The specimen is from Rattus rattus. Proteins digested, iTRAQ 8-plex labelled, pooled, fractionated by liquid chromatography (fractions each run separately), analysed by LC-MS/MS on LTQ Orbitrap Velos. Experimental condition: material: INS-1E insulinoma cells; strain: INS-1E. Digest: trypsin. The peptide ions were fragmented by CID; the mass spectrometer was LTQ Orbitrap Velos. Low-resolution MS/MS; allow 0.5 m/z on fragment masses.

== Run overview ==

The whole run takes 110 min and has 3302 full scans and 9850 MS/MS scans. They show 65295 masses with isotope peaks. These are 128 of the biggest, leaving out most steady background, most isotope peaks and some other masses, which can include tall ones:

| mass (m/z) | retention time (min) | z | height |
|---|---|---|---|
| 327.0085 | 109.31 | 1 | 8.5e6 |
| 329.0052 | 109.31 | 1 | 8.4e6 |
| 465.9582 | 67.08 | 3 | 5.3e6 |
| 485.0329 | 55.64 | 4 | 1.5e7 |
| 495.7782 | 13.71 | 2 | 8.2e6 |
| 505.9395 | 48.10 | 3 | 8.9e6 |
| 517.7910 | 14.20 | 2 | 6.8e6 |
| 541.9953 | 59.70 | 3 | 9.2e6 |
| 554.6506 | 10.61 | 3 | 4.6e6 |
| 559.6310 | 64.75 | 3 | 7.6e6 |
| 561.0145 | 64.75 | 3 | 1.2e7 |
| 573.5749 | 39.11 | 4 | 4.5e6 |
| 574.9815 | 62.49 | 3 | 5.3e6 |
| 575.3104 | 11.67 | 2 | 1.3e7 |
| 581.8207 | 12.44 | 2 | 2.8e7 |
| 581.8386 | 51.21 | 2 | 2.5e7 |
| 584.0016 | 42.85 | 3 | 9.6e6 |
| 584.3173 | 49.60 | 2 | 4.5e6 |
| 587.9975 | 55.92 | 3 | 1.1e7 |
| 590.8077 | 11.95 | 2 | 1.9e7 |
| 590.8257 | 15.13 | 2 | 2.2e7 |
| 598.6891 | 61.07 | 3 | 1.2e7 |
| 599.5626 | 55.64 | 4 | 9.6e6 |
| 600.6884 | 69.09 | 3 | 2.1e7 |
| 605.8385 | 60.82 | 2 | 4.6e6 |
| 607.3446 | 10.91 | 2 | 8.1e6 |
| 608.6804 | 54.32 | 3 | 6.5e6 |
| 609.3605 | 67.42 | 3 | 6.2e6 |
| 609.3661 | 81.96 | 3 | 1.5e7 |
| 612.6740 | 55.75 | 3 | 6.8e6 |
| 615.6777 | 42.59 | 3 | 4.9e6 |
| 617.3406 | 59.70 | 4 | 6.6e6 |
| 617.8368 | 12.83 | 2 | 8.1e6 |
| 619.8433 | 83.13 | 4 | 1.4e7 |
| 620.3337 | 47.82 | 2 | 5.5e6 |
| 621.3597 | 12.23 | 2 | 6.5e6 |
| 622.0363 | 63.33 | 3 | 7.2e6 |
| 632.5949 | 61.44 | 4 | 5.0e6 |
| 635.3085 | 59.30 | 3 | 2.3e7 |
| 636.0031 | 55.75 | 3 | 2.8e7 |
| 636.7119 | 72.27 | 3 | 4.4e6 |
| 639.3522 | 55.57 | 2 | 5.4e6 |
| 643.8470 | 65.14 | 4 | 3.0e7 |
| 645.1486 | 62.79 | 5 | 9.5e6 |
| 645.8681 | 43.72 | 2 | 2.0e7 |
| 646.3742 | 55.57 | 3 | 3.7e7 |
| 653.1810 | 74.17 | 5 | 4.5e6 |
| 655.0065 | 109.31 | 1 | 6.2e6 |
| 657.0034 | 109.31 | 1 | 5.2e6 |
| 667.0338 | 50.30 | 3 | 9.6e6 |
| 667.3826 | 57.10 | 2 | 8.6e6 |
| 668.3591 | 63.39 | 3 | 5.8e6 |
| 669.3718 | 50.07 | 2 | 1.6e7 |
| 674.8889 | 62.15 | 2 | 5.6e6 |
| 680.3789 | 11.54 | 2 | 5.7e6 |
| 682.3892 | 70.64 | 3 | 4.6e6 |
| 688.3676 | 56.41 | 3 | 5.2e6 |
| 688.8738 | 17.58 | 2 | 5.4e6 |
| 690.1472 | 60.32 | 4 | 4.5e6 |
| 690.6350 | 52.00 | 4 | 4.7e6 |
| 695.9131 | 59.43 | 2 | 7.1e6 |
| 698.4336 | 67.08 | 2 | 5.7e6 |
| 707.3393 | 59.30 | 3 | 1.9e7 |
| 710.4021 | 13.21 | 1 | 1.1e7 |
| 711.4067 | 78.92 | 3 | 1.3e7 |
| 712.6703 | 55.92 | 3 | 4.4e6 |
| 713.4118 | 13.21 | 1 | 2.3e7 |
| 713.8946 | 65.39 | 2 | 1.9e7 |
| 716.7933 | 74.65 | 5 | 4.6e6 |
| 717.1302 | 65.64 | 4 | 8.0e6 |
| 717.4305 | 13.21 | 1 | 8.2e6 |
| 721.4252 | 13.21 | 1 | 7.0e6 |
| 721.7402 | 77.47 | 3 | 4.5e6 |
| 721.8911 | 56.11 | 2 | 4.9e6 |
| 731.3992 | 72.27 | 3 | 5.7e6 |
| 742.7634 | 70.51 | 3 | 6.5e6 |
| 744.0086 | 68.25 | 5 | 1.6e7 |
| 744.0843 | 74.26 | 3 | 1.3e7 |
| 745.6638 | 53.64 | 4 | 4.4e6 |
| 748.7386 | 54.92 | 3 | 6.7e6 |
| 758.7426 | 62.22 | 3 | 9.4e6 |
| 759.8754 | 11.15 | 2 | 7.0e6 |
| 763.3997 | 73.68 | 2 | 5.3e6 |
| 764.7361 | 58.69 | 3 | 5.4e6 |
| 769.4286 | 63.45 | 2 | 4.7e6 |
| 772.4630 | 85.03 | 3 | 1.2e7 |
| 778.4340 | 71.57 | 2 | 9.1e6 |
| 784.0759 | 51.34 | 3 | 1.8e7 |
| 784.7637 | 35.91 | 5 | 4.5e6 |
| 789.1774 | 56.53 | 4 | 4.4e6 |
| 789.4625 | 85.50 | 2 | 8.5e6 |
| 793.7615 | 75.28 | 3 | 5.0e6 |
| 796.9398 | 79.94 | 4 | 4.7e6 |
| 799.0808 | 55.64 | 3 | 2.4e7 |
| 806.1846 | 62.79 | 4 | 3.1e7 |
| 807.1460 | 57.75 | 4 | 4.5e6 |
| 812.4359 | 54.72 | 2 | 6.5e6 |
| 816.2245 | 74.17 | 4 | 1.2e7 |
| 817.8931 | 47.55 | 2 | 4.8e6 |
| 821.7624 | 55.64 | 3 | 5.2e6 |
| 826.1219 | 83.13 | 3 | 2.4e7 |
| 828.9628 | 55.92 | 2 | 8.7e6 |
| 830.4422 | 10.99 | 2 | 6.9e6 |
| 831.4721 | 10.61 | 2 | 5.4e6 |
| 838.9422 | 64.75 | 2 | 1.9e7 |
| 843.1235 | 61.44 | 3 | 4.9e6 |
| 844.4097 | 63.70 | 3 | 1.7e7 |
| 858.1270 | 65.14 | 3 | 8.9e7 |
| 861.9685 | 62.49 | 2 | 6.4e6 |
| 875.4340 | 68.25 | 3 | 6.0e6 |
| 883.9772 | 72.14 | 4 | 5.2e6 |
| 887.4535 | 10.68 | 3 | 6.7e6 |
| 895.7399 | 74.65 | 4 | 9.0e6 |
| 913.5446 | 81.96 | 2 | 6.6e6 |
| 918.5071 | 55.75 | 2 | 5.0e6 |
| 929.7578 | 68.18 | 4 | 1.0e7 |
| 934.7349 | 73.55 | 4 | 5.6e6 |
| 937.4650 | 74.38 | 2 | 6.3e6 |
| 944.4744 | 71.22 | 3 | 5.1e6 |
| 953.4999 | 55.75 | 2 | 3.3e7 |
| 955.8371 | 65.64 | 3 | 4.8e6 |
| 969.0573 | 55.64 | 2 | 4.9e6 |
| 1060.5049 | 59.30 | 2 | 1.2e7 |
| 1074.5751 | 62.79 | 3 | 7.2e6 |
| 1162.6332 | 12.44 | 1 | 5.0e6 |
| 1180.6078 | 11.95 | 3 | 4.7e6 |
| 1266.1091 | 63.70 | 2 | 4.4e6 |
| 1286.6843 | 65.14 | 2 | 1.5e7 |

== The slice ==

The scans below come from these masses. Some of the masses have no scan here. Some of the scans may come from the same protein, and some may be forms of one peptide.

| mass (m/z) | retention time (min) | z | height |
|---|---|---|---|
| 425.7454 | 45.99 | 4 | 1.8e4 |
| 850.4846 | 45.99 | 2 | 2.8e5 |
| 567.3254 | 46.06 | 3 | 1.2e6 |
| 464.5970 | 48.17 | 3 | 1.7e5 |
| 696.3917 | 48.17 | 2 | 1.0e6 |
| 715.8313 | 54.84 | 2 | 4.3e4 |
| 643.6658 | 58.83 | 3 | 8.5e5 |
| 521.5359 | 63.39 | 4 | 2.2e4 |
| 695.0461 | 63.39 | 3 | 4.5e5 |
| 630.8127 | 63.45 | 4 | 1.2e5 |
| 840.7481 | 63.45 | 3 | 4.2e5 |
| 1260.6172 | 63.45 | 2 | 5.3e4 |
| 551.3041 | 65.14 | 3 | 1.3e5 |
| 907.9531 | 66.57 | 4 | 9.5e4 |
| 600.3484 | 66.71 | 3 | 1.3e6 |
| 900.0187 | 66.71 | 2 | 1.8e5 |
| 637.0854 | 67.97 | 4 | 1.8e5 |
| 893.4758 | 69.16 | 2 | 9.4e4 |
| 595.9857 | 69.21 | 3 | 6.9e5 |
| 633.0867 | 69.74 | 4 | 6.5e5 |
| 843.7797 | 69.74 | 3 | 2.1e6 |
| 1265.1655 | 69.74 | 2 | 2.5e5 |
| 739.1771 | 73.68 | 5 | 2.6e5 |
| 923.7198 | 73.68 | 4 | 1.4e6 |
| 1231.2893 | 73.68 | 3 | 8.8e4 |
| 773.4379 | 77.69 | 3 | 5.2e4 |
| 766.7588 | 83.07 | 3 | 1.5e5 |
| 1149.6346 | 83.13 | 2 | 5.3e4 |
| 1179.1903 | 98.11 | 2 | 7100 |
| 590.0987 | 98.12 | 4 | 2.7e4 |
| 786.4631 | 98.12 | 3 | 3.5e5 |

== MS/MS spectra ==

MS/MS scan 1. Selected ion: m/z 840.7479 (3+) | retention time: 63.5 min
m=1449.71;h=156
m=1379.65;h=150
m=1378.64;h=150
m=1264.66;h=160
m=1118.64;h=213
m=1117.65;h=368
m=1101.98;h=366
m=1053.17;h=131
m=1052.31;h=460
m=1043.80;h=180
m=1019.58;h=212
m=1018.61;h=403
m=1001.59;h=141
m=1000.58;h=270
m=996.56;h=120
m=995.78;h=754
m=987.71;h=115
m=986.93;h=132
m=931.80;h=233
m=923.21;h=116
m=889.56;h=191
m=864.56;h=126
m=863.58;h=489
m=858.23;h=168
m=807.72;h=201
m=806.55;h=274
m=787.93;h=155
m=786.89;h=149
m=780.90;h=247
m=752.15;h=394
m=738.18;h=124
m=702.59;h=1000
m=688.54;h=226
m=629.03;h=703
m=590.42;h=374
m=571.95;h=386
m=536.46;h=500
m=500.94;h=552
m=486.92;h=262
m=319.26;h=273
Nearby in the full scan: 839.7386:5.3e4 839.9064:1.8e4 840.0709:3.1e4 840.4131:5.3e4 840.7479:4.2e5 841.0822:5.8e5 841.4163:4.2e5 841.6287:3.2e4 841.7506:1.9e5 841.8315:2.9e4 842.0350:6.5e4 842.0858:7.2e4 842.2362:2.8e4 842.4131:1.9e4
Putative peptide: [+304.2054]-GIDSEGHAANFVETEQIVHY
Assignment confidence: near certain, 99%
Close rivals: none found
From: Phosphatidylinositol-3-phosphatase SAC1 (Sacm1l, Q9ES21, Rattus norvegicus)
Interpreted peaks:
319.26 y2
889.56 y7
1018.61 y8
1117.65 y9
1264.66 y10
1378.64 y11
1449.71 y12
590.42 b3
806.55 b5
863.58 b6
1000.58 b7
500.94 b7^2
536.46 b8^2
571.95 b9^2
629.03 b10^2
702.59 b11^2
752.15 b12^2
931.80 b15^2
995.78 b16^2
1052.31 b17^2
1101.98 b18^2
858.23 y15^2 or b14-H2O^2
864.56 b6 isotope
1019.58 y8 isotope
1118.64 y9 isotope
1379.65 y11 isotope

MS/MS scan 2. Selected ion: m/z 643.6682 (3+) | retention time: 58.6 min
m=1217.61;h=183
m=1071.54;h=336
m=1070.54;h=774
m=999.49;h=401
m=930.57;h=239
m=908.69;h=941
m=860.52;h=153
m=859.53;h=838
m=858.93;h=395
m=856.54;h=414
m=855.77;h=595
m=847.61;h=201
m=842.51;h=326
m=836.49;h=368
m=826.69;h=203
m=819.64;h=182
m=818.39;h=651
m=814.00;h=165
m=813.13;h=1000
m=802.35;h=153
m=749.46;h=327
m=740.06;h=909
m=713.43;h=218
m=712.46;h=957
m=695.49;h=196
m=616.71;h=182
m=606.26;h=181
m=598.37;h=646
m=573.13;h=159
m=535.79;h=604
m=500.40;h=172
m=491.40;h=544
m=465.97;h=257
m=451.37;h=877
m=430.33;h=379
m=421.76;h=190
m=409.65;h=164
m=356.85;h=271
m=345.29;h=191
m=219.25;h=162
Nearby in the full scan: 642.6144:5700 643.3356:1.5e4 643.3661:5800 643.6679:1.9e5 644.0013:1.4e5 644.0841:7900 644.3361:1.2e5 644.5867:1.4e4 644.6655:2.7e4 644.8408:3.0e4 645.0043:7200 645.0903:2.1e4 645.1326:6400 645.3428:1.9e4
Putative peptide: [+304.2054]-N[+0.9840]SLESYAFNM[+15.9949]K[+304.2054]
Assignment confidence: very likely, 95%
Close rivals: none found
From: Heat shock cognate 71 kDa protein (Hspa8, P63018, Rattus norvegicus)
Interpreted peaks:
451.37 y1
598.37 y2
712.46 y3
356.85 y3^2
859.53 y4
430.33 y4^2
930.57 y5
465.97 y5^2
749.46 b4
836.49 b5
999.49 b6
500.40 b6^2
1070.54 b7
535.79 b7^2
1217.61 b8
740.06 b10^2
695.49 y3-NH3
842.51 y4-NH3
491.40 b6-H2O^2
713.43 y3 isotope
860.52 y4 isotope
1071.54 b7 isotope

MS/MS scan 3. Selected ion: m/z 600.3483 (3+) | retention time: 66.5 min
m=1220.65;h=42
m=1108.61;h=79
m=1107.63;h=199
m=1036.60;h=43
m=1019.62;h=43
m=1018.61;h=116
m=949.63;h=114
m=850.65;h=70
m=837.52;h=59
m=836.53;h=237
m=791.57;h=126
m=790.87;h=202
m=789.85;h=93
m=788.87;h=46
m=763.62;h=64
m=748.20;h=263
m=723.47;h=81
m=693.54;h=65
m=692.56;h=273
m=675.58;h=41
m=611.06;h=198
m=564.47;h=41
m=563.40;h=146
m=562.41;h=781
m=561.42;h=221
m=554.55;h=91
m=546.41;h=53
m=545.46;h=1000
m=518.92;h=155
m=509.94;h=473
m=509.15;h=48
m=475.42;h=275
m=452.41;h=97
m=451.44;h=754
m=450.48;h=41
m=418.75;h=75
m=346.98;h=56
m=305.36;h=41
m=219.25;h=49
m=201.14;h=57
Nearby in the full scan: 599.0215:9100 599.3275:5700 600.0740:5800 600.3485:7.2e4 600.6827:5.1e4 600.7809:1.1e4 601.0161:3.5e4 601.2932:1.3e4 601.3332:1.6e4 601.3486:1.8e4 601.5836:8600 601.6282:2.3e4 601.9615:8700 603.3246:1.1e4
Putative peptide: [+304.2054]-SSEDLLSALQK[+304.2054]
Assignment confidence: near certain, 99%
Close rivals: none found
From: Unconventional myosin-VI (Myo6, A0A8I6ACM8, Rattus norvegicus)
Interpreted peaks:
451.44 y1
692.56 y3
346.98 y3^2
763.62 y4
850.65 y5
723.47 b4
836.53 b5
418.75 b5^2
949.63 b6
475.42 b6^2
1036.60 b7
518.92 b7^2
1107.63 b8
554.55 b8^2
1220.65 b9
611.06 b9^2
561.42 y2-H2O
562.41 y2-NH3
675.58 y3-NH3
1018.61 b7-H2O
509.94 b7-H2O^2
545.46 b8-H2O^2
452.41 y1 isotope
563.40 y2-NH3 isotope
693.54 y3 isotope
837.52 b5 isotope
1019.62 b7-H2O isotope
1108.61 b8 isotope

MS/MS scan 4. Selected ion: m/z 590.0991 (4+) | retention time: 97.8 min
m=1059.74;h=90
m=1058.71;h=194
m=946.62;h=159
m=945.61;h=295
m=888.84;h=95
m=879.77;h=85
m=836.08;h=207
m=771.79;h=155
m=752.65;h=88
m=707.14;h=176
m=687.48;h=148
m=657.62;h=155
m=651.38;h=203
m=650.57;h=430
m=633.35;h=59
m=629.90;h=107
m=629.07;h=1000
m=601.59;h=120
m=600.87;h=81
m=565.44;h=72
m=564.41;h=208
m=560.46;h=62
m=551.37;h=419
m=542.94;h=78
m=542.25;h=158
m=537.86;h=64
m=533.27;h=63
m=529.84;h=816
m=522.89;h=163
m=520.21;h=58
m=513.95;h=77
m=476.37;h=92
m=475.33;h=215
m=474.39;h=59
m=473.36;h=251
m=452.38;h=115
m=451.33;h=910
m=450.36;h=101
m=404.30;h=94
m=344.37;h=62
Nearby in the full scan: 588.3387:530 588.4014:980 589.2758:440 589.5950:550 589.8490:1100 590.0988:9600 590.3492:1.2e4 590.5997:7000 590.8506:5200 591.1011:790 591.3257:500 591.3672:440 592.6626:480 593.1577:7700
Putative peptide: [+304.2054]-VAIVEELVVGYETSLK[+304.2054]
Assignment confidence: near certain, 99%
Close rivals: none found
From: N(alpha)-acetyltransferase 15, NatA auxiliary subunit (Naa15, D3ZD89, Rattus norvegicus)
Interpreted peaks:
451.33 y1
564.41 y2
522.89 y6^2
551.37 y7^2
600.87 y8^2
650.57 y9^2
707.14 y10^2
771.79 y11^2
836.08 y12^2
404.30 b1
475.33 b2
687.48 b4
344.37 b4^2
945.61 b6
1058.71 b7
529.84 b7^2
629.07 b9^2
657.62 b10^2
633.35 y3-H2O
560.46 a3
452.38 y1 isotope
476.37 b2 isotope
565.44 y2 isotope
946.62 b6 isotope
1059.74 b7 isotope

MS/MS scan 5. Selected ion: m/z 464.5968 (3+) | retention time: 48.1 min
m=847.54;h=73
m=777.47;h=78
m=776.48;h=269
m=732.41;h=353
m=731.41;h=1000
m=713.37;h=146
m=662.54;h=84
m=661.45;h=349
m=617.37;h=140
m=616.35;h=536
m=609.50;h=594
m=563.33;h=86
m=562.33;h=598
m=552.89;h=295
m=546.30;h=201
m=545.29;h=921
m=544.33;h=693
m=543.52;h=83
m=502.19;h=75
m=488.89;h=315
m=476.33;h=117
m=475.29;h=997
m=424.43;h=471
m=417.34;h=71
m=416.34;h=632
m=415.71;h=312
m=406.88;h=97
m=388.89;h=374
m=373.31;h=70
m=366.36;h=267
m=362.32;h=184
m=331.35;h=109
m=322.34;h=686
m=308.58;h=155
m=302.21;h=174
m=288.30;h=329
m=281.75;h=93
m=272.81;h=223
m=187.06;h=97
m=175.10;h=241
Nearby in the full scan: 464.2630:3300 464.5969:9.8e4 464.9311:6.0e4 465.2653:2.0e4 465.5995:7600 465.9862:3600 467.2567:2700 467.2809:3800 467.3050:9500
Putative peptide: [+304.2054]-GISVDAEQIR
Assignment confidence: near certain, 99%
Close rivals: none found
From: HEAT repeat-containing protein 1 (Heatr1, M0R3U0, Rattus norvegicus)
Interpreted peaks:
175.10 y1
288.30 y2
416.34 y3
545.29 y4
616.35 y5
308.58 y5^2
731.41 y6
366.36 y6^2
415.71 y7^2
362.32 b1
475.29 b2
562.33 b3
281.75 b3^2
661.45 b4
331.35 b4^2
776.48 b5
388.89 b5^2
847.54 b6
424.43 b6^2
488.89 b7^2
552.89 b8^2
609.50 b9^2
713.37 y6-H2O
406.88 y7-H2O^2
417.34 y3 isotope
476.33 b2 isotope
546.30 y4 isotope
563.33 b3 isotope
617.37 y5 isotope
662.54 b4 isotope
732.41 y6 isotope
777.47 b5 isotope

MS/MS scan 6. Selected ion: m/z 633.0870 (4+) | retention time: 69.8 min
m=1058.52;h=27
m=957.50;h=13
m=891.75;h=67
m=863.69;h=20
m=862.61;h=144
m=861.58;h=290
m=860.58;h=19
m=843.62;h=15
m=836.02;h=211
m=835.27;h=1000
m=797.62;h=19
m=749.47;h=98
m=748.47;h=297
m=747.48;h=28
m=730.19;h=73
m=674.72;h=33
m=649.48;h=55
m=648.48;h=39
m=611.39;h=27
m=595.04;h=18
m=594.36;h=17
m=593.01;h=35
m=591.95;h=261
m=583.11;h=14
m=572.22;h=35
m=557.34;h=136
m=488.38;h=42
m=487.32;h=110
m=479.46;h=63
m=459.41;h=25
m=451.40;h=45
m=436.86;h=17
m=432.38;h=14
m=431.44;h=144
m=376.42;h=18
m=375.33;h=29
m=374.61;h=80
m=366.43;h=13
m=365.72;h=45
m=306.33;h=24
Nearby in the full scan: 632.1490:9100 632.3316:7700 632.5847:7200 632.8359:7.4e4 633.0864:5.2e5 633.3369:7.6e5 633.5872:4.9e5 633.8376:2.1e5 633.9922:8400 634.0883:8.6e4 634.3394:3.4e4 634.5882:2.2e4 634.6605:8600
Putative peptide: [+304.2054]-AGDTVIPLYIPQC[+57.0215]GEC[+57.0215]K[+304.2054]
Assignment confidence: near certain, 99%
Close rivals: none found
From: Alcohol dehydrogenase class-3 (Adh5, P12711, Rattus norvegicus)
Interpreted peaks:
451.40 y1
611.39 y2
306.33 y2^2
957.50 y5
479.46 y5^2
591.95 y7^2
648.48 y8^2
730.19 y9^2
835.27 y11^2
891.75 y12^2
649.48 b4
748.47 b5
861.58 b6
431.44 b6^2
674.72 b10^2
749.47 b5 isotope
862.61 b6 isotope

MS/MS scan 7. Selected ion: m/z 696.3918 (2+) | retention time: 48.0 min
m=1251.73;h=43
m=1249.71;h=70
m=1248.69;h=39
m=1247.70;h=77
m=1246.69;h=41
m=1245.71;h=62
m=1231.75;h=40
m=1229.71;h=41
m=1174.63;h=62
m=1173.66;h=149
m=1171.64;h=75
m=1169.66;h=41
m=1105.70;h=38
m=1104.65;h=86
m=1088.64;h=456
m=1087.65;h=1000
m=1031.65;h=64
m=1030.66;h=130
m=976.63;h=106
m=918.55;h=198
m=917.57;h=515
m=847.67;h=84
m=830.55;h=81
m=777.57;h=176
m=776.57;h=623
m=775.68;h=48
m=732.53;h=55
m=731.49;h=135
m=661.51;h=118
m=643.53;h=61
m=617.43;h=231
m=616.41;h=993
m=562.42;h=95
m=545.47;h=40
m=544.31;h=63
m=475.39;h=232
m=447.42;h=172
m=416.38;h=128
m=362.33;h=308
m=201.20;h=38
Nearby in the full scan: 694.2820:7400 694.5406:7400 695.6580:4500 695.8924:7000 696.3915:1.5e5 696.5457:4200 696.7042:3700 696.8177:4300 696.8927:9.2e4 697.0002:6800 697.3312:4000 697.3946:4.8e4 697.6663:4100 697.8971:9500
The same neutral mass as scan 5, at another charge and at about the same time. Shared peaks include that scan's b2, b3, b4, b5, b6, y3, y5 and y6.
Putative peptide: [+304.2054]-GISVDAEQIR
Assignment confidence: near certain, 99%
Close rivals: none found
From: HEAT repeat-containing protein 1 (Heatr1, M0R3U0, Rattus norvegicus)
Interpreted peaks:
416.38 y3
616.41 y5
731.49 y6
830.55 y7
917.57 y8
1030.66 y9
362.33 b1
475.39 b2
562.42 b3
661.51 b4
776.57 b5
847.67 b6
976.63 b7
1104.65 b8
544.31 b3-H2O
643.53 b4-H2O
1087.65 b8-NH3
447.42 a2
617.43 y5 isotope
732.53 y6 isotope
777.57 b5 isotope
918.55 y8 isotope
1031.65 y9 isotope
1088.64 b8-NH3 isotope
1105.70 b8 isotope

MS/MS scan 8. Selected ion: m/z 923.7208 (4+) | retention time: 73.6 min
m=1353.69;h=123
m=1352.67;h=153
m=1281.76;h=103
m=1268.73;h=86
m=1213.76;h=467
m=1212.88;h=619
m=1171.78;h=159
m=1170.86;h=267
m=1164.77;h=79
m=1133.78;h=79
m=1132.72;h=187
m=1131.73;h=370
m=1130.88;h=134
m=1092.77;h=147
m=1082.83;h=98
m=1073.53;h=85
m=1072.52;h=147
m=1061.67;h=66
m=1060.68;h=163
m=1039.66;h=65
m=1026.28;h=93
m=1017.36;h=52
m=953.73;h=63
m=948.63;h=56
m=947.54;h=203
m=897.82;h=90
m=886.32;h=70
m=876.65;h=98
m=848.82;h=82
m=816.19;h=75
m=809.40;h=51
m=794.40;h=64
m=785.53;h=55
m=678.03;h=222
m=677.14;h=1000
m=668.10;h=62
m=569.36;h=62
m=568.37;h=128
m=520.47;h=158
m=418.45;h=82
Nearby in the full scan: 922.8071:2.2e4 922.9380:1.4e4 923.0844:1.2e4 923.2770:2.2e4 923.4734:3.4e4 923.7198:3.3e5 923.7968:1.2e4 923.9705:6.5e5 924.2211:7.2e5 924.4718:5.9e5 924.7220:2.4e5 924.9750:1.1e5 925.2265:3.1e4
Putative peptide: [+304.2054]-ITVEEALAHPYLEQYYDPTDEVSRPPAAGR
Assignment confidence: near certain, 99%
Close rivals: none found
From: Isoform 2 of Mitogen-activated protein kinase 3 (Mapk3, P21708-2, Rattus norvegicus)
Interpreted peaks:
568.37 y6
1039.66 y10
520.47 y10^2
1352.67 y13
677.14 y13^2
816.19 y15^2
897.82 y16^2
1026.28 y18^2
1082.83 y19^2
1212.88 y21^2
418.45 b1
876.65 b5
947.54 b6
1060.68 b7
1131.73 b8
1268.73 b9
886.32 b13^2
1170.86 b17^2
1130.88 b27^3
794.40 y8-NH3
569.36 y6 isotope
948.63 b6 isotope
1061.67 b7 isotope
1132.72 b8 isotope
1353.69 y13 isotope

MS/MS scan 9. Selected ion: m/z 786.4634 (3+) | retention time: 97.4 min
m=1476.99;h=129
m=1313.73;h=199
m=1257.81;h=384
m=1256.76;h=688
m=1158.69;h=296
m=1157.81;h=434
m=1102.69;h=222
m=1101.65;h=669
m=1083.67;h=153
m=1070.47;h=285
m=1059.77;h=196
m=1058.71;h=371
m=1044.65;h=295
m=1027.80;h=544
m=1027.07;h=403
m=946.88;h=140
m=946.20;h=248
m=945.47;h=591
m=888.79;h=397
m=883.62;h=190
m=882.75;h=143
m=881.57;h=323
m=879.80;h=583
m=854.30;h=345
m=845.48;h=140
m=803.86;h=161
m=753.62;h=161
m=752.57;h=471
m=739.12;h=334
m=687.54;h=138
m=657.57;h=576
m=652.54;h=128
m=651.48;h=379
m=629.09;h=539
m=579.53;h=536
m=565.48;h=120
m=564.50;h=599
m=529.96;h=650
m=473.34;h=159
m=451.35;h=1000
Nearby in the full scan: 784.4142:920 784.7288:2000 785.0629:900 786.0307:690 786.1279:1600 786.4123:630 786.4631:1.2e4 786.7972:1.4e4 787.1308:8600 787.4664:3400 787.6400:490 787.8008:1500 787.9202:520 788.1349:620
The same neutral mass as scan 4, at another charge and at about the same time. Shared peaks include scan 4's b4, b7, b9^2, b10^2, y1 and y2.
Putative peptide: [+304.2054]-VAIVEELVVGYETSLK[+304.2054]
Assignment confidence: near certain, 99%
Close rivals: none found
From: N(alpha)-acetyltransferase 15, NatA auxiliary subunit (Naa15, D3ZD89, Rattus norvegicus)
Interpreted peaks:
451.35 y1
564.50 y2
651.48 y3
752.57 y4
881.57 y5
1044.65 y6
1101.65 y7
687.54 b4
473.34 b6^2
1058.71 b7
1157.81 b8
579.53 b8^2
1256.76 b9
629.09 b9^2
1313.73 b10
657.57 b10^2
1476.99 b11
739.12 b11^2
803.86 b12^2
854.30 b13^2
1083.67 y7-H2O
888.79 b14-H2O^2
945.47 b6 or b15-H2O^2
565.48 y2 isotope
652.54 y3 isotope
753.62 y4 isotope
882.75 y5 isotope
1059.77 b7 isotope
1102.69 y7 isotope
1158.69 b8 isotope
1257.81 b9 isotope

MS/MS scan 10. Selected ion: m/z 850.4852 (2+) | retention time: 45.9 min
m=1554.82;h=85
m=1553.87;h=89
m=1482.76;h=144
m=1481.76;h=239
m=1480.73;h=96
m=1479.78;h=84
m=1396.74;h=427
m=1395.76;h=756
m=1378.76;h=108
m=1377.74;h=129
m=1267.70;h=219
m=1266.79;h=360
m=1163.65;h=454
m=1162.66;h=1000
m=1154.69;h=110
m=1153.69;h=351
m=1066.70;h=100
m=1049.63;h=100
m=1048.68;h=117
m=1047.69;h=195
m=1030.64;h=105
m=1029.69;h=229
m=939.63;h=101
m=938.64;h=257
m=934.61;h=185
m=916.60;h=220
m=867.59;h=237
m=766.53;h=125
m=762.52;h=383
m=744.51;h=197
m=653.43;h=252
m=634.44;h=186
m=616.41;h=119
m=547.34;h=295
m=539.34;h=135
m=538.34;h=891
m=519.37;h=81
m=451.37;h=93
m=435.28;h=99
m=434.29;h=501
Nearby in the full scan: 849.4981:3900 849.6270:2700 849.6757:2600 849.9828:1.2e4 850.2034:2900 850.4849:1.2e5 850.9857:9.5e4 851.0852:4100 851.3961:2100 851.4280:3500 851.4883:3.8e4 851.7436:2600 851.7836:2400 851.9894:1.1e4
Putative peptide: [+304.2054]-ELSQATIDSK[+304.2054]
Assignment confidence: near certain, 99%
Close rivals: none found
From: Phospholipase A-2-activating protein (Plaa, P54319, Rattus norvegicus)
Interpreted peaks:
451.37 y1
538.34 y2
653.43 y3
766.53 y4
867.59 y5
938.64 y6
1066.70 y7
1153.69 y8
1266.79 y9
434.29 b1
547.34 b2
634.44 b3
762.52 b4
934.61 b6
1047.69 b7
1162.66 b8
616.41 b3-H2O
744.51 b4-H2O
916.60 b6-H2O
1029.69 b7-H2O
519.37 a2
435.28 b1 isotope
539.34 y2 isotope
939.63 y6 isotope
1154.69 y8 isotope
1163.65 b8 isotope
1267.70 y9 isotope

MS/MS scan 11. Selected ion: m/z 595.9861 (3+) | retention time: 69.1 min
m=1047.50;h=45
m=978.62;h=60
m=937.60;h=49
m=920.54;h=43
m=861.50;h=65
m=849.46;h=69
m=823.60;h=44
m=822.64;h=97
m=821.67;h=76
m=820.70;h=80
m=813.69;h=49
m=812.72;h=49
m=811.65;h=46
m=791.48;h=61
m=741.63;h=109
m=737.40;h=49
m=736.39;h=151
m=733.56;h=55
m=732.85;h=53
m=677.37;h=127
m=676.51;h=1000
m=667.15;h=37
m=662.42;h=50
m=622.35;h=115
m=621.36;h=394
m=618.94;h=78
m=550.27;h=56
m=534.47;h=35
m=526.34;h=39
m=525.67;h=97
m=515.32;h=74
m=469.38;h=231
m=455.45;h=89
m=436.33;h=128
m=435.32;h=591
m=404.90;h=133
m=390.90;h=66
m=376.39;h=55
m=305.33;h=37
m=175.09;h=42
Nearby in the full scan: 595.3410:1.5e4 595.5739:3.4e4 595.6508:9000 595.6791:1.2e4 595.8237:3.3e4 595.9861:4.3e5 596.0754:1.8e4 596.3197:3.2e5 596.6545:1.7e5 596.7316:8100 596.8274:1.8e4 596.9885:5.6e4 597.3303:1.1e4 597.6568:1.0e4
Putative peptide: [+304.2054]-ARFEELN[+0.9840]ADLFR
Assignment confidence: near certain, 98%
Close rivals: none found
From: Heat shock cognate 71 kDa protein (Hspa8, P63018, Rattus norvegicus) (or a close relative)
Interpreted peaks:
175.09 y1
435.32 y3
550.27 y4
621.36 y5
736.39 y6
849.46 y7
978.62 y8
376.39 b1
404.90 b4^2
937.60 b5
469.38 b5^2
525.67 b6^2
676.51 b9^2
732.85 b10^2
515.32 b2-NH3
662.42 b3-NH3
791.48 b4-NH3
920.54 b5-NH3
436.33 y3 isotope
622.35 y5 isotope
737.40 y6 isotope

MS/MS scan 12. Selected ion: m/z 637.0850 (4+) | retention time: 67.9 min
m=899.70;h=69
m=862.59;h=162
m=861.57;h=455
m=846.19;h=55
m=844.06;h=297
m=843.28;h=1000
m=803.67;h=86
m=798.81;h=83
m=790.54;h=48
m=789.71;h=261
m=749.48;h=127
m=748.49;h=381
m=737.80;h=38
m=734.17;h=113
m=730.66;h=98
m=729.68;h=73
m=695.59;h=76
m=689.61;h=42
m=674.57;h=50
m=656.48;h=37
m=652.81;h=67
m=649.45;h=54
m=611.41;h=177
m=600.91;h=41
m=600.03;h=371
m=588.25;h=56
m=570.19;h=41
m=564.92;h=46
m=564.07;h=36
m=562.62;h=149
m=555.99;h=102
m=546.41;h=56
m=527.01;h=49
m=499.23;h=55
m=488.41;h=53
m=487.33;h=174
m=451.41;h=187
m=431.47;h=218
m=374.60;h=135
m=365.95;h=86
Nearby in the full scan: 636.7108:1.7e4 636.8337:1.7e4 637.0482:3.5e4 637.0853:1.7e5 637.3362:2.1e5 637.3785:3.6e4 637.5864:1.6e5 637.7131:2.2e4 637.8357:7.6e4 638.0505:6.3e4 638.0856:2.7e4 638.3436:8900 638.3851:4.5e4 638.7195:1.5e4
Compared with scan 6, this peptide measures about 15.99 Da heavier. Recurring here: that scan's b4, b5, b6, b6^2, b10^2, y1 and y2. Moved by the same mass, divided by the ion's charge: scan 6's y7^2 to 600.03, y8^2 to 656.48, y11^2 to 843.28, y12^2 to 899.70.
Putative peptide: [+304.2054]-AGDTVIPLYIP[+15.9949]QC[+57.0215]GEC[+57.0215]K[+304.2054]
Assignment confidence: toss-up, 55%
Close rivals: [+304.2054]-AGDTVIP[+15.9949]LYIPQC[+57.0215]GEC[+57.0215]K[+304.2054], long shot, 10%
Same sequence; the site is what is uncertain.
From: Alcohol dehydrogenase class-3 (Adh5, P12711, Rattus norvegicus), if the peptide is right
Interpreted peaks (first sequence):
451.41 y1
611.41 y2
600.03 y7^2
656.48 y8^2
843.28 y11^2
899.70 y12^2
649.45 b4
748.49 b5
861.57 b6
431.47 b6^2
674.57 b10^2
749.48 b5 isotope
862.59 b6 isotope

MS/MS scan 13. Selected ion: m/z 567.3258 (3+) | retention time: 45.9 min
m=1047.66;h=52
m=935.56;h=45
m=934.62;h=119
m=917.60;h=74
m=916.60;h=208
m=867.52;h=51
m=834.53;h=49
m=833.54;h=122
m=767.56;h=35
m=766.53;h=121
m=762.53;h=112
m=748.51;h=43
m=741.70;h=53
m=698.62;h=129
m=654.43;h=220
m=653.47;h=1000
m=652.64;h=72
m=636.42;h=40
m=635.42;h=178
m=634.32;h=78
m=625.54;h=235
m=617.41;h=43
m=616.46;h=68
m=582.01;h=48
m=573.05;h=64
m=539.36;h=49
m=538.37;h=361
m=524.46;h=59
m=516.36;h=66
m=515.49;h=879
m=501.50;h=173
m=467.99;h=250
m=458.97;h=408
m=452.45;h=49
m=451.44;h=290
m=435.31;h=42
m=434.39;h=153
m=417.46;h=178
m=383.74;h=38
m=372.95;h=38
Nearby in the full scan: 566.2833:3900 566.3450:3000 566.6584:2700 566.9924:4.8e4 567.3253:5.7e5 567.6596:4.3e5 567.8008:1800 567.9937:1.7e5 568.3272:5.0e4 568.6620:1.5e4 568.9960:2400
Same neutral mass as scan 10, in a different charge state and at about the same time. Recurring here: scan 10's b4, b6, b7, y1, y2, y3, y4 and y5.
Putative peptide: [+304.2054]-ELSQATIDSK[+304.2054]
Assignment confidence: near certain, 99%
Close rivals: none found
From: Phospholipase A-2-activating protein (Plaa, P54319, Rattus norvegicus)
Interpreted peaks:
451.44 y1
538.37 y2
653.47 y3
766.53 y4
867.52 y5
762.53 b4
833.54 b5
417.46 b5^2
934.62 b6
467.99 b6^2
1047.66 b7
524.46 b7^2
582.01 b8^2
635.42 y3-H2O
748.51 y4-H2O
916.60 b6-H2O
458.97 b6-H2O^2
515.49 b7-H2O^2
573.05 b8-H2O^2
452.45 y1 isotope
539.36 y2 isotope
654.43 y3 isotope
767.56 y4 isotope
834.53 b5 isotope
935.56 b6 isotope

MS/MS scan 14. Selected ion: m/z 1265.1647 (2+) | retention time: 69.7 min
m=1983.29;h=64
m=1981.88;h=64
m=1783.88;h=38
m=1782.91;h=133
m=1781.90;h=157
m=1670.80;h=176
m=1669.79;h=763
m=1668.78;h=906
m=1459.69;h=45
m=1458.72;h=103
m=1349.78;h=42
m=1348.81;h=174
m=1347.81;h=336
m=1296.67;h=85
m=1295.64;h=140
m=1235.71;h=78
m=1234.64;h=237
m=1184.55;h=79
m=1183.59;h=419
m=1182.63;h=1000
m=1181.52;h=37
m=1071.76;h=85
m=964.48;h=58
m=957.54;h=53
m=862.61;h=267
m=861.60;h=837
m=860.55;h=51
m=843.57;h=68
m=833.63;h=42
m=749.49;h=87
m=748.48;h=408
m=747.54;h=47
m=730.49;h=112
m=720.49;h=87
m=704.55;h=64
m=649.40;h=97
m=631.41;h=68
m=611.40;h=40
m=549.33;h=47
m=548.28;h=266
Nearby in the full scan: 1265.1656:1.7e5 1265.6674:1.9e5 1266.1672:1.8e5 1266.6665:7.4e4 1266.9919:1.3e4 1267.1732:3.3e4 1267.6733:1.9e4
Same neutral mass as scan 6, at another charge and at about the same time. Shared peaks include scan 6's b4, b5, b6, y2 and y5.
Putative peptide: [+304.2054]-AGDTVIPLYIPQC[+57.0215]GEC[+57.0215]K[+304.2054]
Assignment confidence: near certain, 99%
Close rivals: none found
From: Alcohol dehydrogenase class-3 (Adh5, P12711, Rattus norvegicus)
Interpreted peaks:
611.40 y2
957.54 y5
1182.63 y7
1295.64 y8
1458.72 y9
1668.78 y11
1781.90 y12
548.28 b3
649.40 b4
748.48 b5
861.60 b6
1071.76 b8
1234.64 b9
1347.81 b10
631.41 b4-H2O
730.49 b5-H2O
843.57 b6-H2O
720.49 a5
833.63 a6
549.33 b3 isotope
749.49 b5 isotope
862.61 b6 isotope
1183.59 y7 isotope
1235.71 b9 isotope
1296.67 y8 isotope
1348.81 b10 isotope
1459.69 y9 isotope
1669.79 y11 isotope
1782.91 y12 isotope

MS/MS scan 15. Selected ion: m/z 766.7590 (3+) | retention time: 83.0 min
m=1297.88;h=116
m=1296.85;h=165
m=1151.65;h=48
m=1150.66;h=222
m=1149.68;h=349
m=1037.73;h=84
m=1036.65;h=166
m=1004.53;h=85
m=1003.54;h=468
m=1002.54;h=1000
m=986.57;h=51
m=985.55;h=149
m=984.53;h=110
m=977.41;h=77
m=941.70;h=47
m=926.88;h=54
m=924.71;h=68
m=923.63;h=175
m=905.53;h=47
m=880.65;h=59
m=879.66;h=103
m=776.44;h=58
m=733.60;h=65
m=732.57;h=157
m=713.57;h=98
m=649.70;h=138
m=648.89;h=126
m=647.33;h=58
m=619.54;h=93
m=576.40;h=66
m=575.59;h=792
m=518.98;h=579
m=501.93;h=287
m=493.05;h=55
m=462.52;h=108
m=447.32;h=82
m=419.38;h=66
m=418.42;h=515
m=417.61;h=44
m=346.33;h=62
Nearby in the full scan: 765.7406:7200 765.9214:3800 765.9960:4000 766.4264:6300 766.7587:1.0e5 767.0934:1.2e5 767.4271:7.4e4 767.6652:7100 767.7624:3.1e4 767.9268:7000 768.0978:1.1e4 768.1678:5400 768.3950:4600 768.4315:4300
Putative peptide: [+304.2054]-LPPTPLLLFPEEEATNGR
Assignment confidence: near certain, 99%
Close rivals: none found
From: Lipid droplet-regulating VLDL assembly factor AUP1 (Aup1, A1L134, Rattus norvegicus)
Interpreted peaks:
346.33 y3
447.32 y4
647.33 y6
776.44 y7
905.53 y8
1002.54 y9
501.93 y9^2
1149.68 y10
575.59 y10^2
418.42 b1
713.57 b4
923.63 b6
462.52 b6^2
1036.65 b7
518.98 b7^2
1296.85 b9
648.89 b9^2
926.88 b14^2
977.41 b15^2
984.53 y9-H2O
985.55 y9-NH3
419.38 b1 isotope
924.71 b6 isotope
986.57 y9-NH3 isotope
1003.54 y9 isotope
1037.73 b7 isotope
1150.66 y10 isotope
1297.88 b9 isotope

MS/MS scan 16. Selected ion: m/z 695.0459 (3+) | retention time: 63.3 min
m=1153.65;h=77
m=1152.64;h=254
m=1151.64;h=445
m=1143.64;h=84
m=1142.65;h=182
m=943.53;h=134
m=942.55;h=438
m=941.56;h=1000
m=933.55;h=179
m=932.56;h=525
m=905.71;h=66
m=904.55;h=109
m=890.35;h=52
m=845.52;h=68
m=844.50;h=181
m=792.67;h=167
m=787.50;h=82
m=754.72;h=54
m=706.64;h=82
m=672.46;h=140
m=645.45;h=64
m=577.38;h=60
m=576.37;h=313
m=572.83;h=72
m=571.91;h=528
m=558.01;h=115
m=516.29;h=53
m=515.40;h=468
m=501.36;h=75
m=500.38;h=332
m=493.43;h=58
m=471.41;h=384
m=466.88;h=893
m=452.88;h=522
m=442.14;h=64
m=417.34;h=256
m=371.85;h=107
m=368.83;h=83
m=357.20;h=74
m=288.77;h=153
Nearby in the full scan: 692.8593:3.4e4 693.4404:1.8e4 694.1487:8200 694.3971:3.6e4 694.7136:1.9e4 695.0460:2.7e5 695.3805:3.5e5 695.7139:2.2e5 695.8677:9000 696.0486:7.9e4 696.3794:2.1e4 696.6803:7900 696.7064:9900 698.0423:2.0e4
Putative peptide: [+304.2054]-RDC[+57.0215]PVPLPGDGDLLVR
Assignment confidence: near certain, 99%
Close rivals: none found
From: 15-oxoprostaglandin 13-reductase (Ptgr3, D4A264, Rattus norvegicus)
Interpreted peaks:
500.38 y4
672.46 y6
787.50 y7
844.50 y8
941.56 y9
471.41 y9^2
1151.64 y11
754.72 y14^2
288.77 b2^2
368.83 b3^2
417.34 b4^2
932.56 b5
466.88 b5^2
515.40 b6^2
1142.65 b7
571.91 b7^2
706.64 b10^2
792.67 b12^2
904.55 a5
576.37 b2 or y11^2
501.36 y4 isotope
845.52 y8 isotope
933.55 b5 isotope
942.55 y9 isotope
1143.64 b7 isotope
1152.64 y11 isotope

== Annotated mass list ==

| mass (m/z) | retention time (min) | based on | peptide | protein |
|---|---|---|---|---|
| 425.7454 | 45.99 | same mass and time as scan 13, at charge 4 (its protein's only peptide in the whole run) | [+304.2054]-ELSQATIDSK[+304.2054] | Plaa (rests on one peptide) |
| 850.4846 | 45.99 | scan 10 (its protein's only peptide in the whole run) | [+304.2054]-ELSQATIDSK[+304.2054] | Plaa (rests on one peptide) |
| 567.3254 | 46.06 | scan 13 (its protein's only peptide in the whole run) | [+304.2054]-ELSQATIDSK[+304.2054] | Plaa (rests on one peptide) |
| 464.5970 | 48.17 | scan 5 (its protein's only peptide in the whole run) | [+304.2054]-GISVDAEQIR | Heatr1 (rests on one peptide) |
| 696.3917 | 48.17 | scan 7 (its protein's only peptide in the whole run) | [+304.2054]-GISVDAEQIR | Heatr1 (rests on one peptide) |
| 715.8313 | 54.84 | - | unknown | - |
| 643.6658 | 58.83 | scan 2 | [+304.2054]-N[+0.9840]SLESYAFNM[+15.9949]K[+304.2054] | Hspa8 |
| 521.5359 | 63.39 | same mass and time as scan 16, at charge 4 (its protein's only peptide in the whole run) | [+304.2054]-RDC[+57.0215]PVPLPGDGDLLVR | Ptgr3 (rests on one peptide) |
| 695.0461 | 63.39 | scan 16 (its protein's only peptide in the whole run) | [+304.2054]-RDC[+57.0215]PVPLPGDGDLLVR | Ptgr3 (rests on one peptide) |
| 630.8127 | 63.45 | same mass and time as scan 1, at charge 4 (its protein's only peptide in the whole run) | [+304.2054]-GIDSEGHAANFVETEQIVHY | Sacm1l (rests on one peptide) |
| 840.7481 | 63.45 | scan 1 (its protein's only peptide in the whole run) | [+304.2054]-GIDSEGHAANFVETEQIVHY | Sacm1l (rests on one peptide) |
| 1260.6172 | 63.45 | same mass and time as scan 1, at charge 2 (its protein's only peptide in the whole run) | [+304.2054]-GIDSEGHAANFVETEQIVHY | Sacm1l (rests on one peptide) |
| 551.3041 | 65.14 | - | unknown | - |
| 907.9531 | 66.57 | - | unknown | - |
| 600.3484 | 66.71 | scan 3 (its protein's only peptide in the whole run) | [+304.2054]-SSEDLLSALQK[+304.2054] | Myo6 (rests on one peptide) |
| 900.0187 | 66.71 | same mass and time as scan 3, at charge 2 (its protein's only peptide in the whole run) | [+304.2054]-SSEDLLSALQK[+304.2054] | Myo6 (rests on one peptide) |
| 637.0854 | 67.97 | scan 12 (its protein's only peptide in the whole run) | [+304.2054]-AGDTVIPLYIP[+15.9949]QC[+57.0215]GEC[+57.0215]K[+304.2054] (uncertain) | Adh5, if the peptide is right (rests on one peptide) |
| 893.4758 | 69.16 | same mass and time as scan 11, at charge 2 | [+304.2054]-ARFEELN[+0.9840]ADLFR | Hspa8 (or a close relative) |
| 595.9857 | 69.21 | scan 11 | [+304.2054]-ARFEELN[+0.9840]ADLFR | Hspa8 (or a close relative) |
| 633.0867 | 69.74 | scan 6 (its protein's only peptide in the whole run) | [+304.2054]-AGDTVIPLYIPQC[+57.0215]GEC[+57.0215]K[+304.2054] | Adh5 (rests on one peptide) |
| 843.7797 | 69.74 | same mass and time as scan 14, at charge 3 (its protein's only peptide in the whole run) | [+304.2054]-AGDTVIPLYIPQC[+57.0215]GEC[+57.0215]K[+304.2054] | Adh5 (rests on one peptide) |
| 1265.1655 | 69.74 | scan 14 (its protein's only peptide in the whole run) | [+304.2054]-AGDTVIPLYIPQC[+57.0215]GEC[+57.0215]K[+304.2054] | Adh5 (rests on one peptide) |
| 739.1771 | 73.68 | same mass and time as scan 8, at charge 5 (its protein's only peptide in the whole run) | [+304.2054]-ITVEEALAHPYLEQYYDPTDEVSRPPAAGR | Mapk3 (rests on one peptide) |
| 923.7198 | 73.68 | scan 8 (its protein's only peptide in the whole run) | [+304.2054]-ITVEEALAHPYLEQYYDPTDEVSRPPAAGR | Mapk3 (rests on one peptide) |
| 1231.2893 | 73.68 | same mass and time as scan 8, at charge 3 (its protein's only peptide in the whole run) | [+304.2054]-ITVEEALAHPYLEQYYDPTDEVSRPPAAGR | Mapk3 (rests on one peptide) |
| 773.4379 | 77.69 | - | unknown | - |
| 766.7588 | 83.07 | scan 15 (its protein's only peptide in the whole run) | [+304.2054]-LPPTPLLLFPEEEATNGR | Aup1 (rests on one peptide) |
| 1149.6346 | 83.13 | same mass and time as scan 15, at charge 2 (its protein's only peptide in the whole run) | [+304.2054]-LPPTPLLLFPEEEATNGR | Aup1 (rests on one peptide) |
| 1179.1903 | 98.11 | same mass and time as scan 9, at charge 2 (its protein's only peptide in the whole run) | [+304.2054]-VAIVEELVVGYETSLK[+304.2054] | Naa15 (rests on one peptide) |
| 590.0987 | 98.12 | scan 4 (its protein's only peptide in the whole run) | [+304.2054]-VAIVEELVVGYETSLK[+304.2054] | Naa15 (rests on one peptide) |
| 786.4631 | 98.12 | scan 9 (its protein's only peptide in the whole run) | [+304.2054]-VAIVEELVVGYETSLK[+304.2054] | Naa15 (rests on one peptide) |

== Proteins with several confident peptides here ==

- Scans 2 and 11: 2 peptides of Heat shock cognate 71 kDa protein (Hspa8, P63018, Rattus norvegicus). These scans cover residues 300-311 and 540-550 of its 646 residues. 1 of the peptides could also come from a close relative.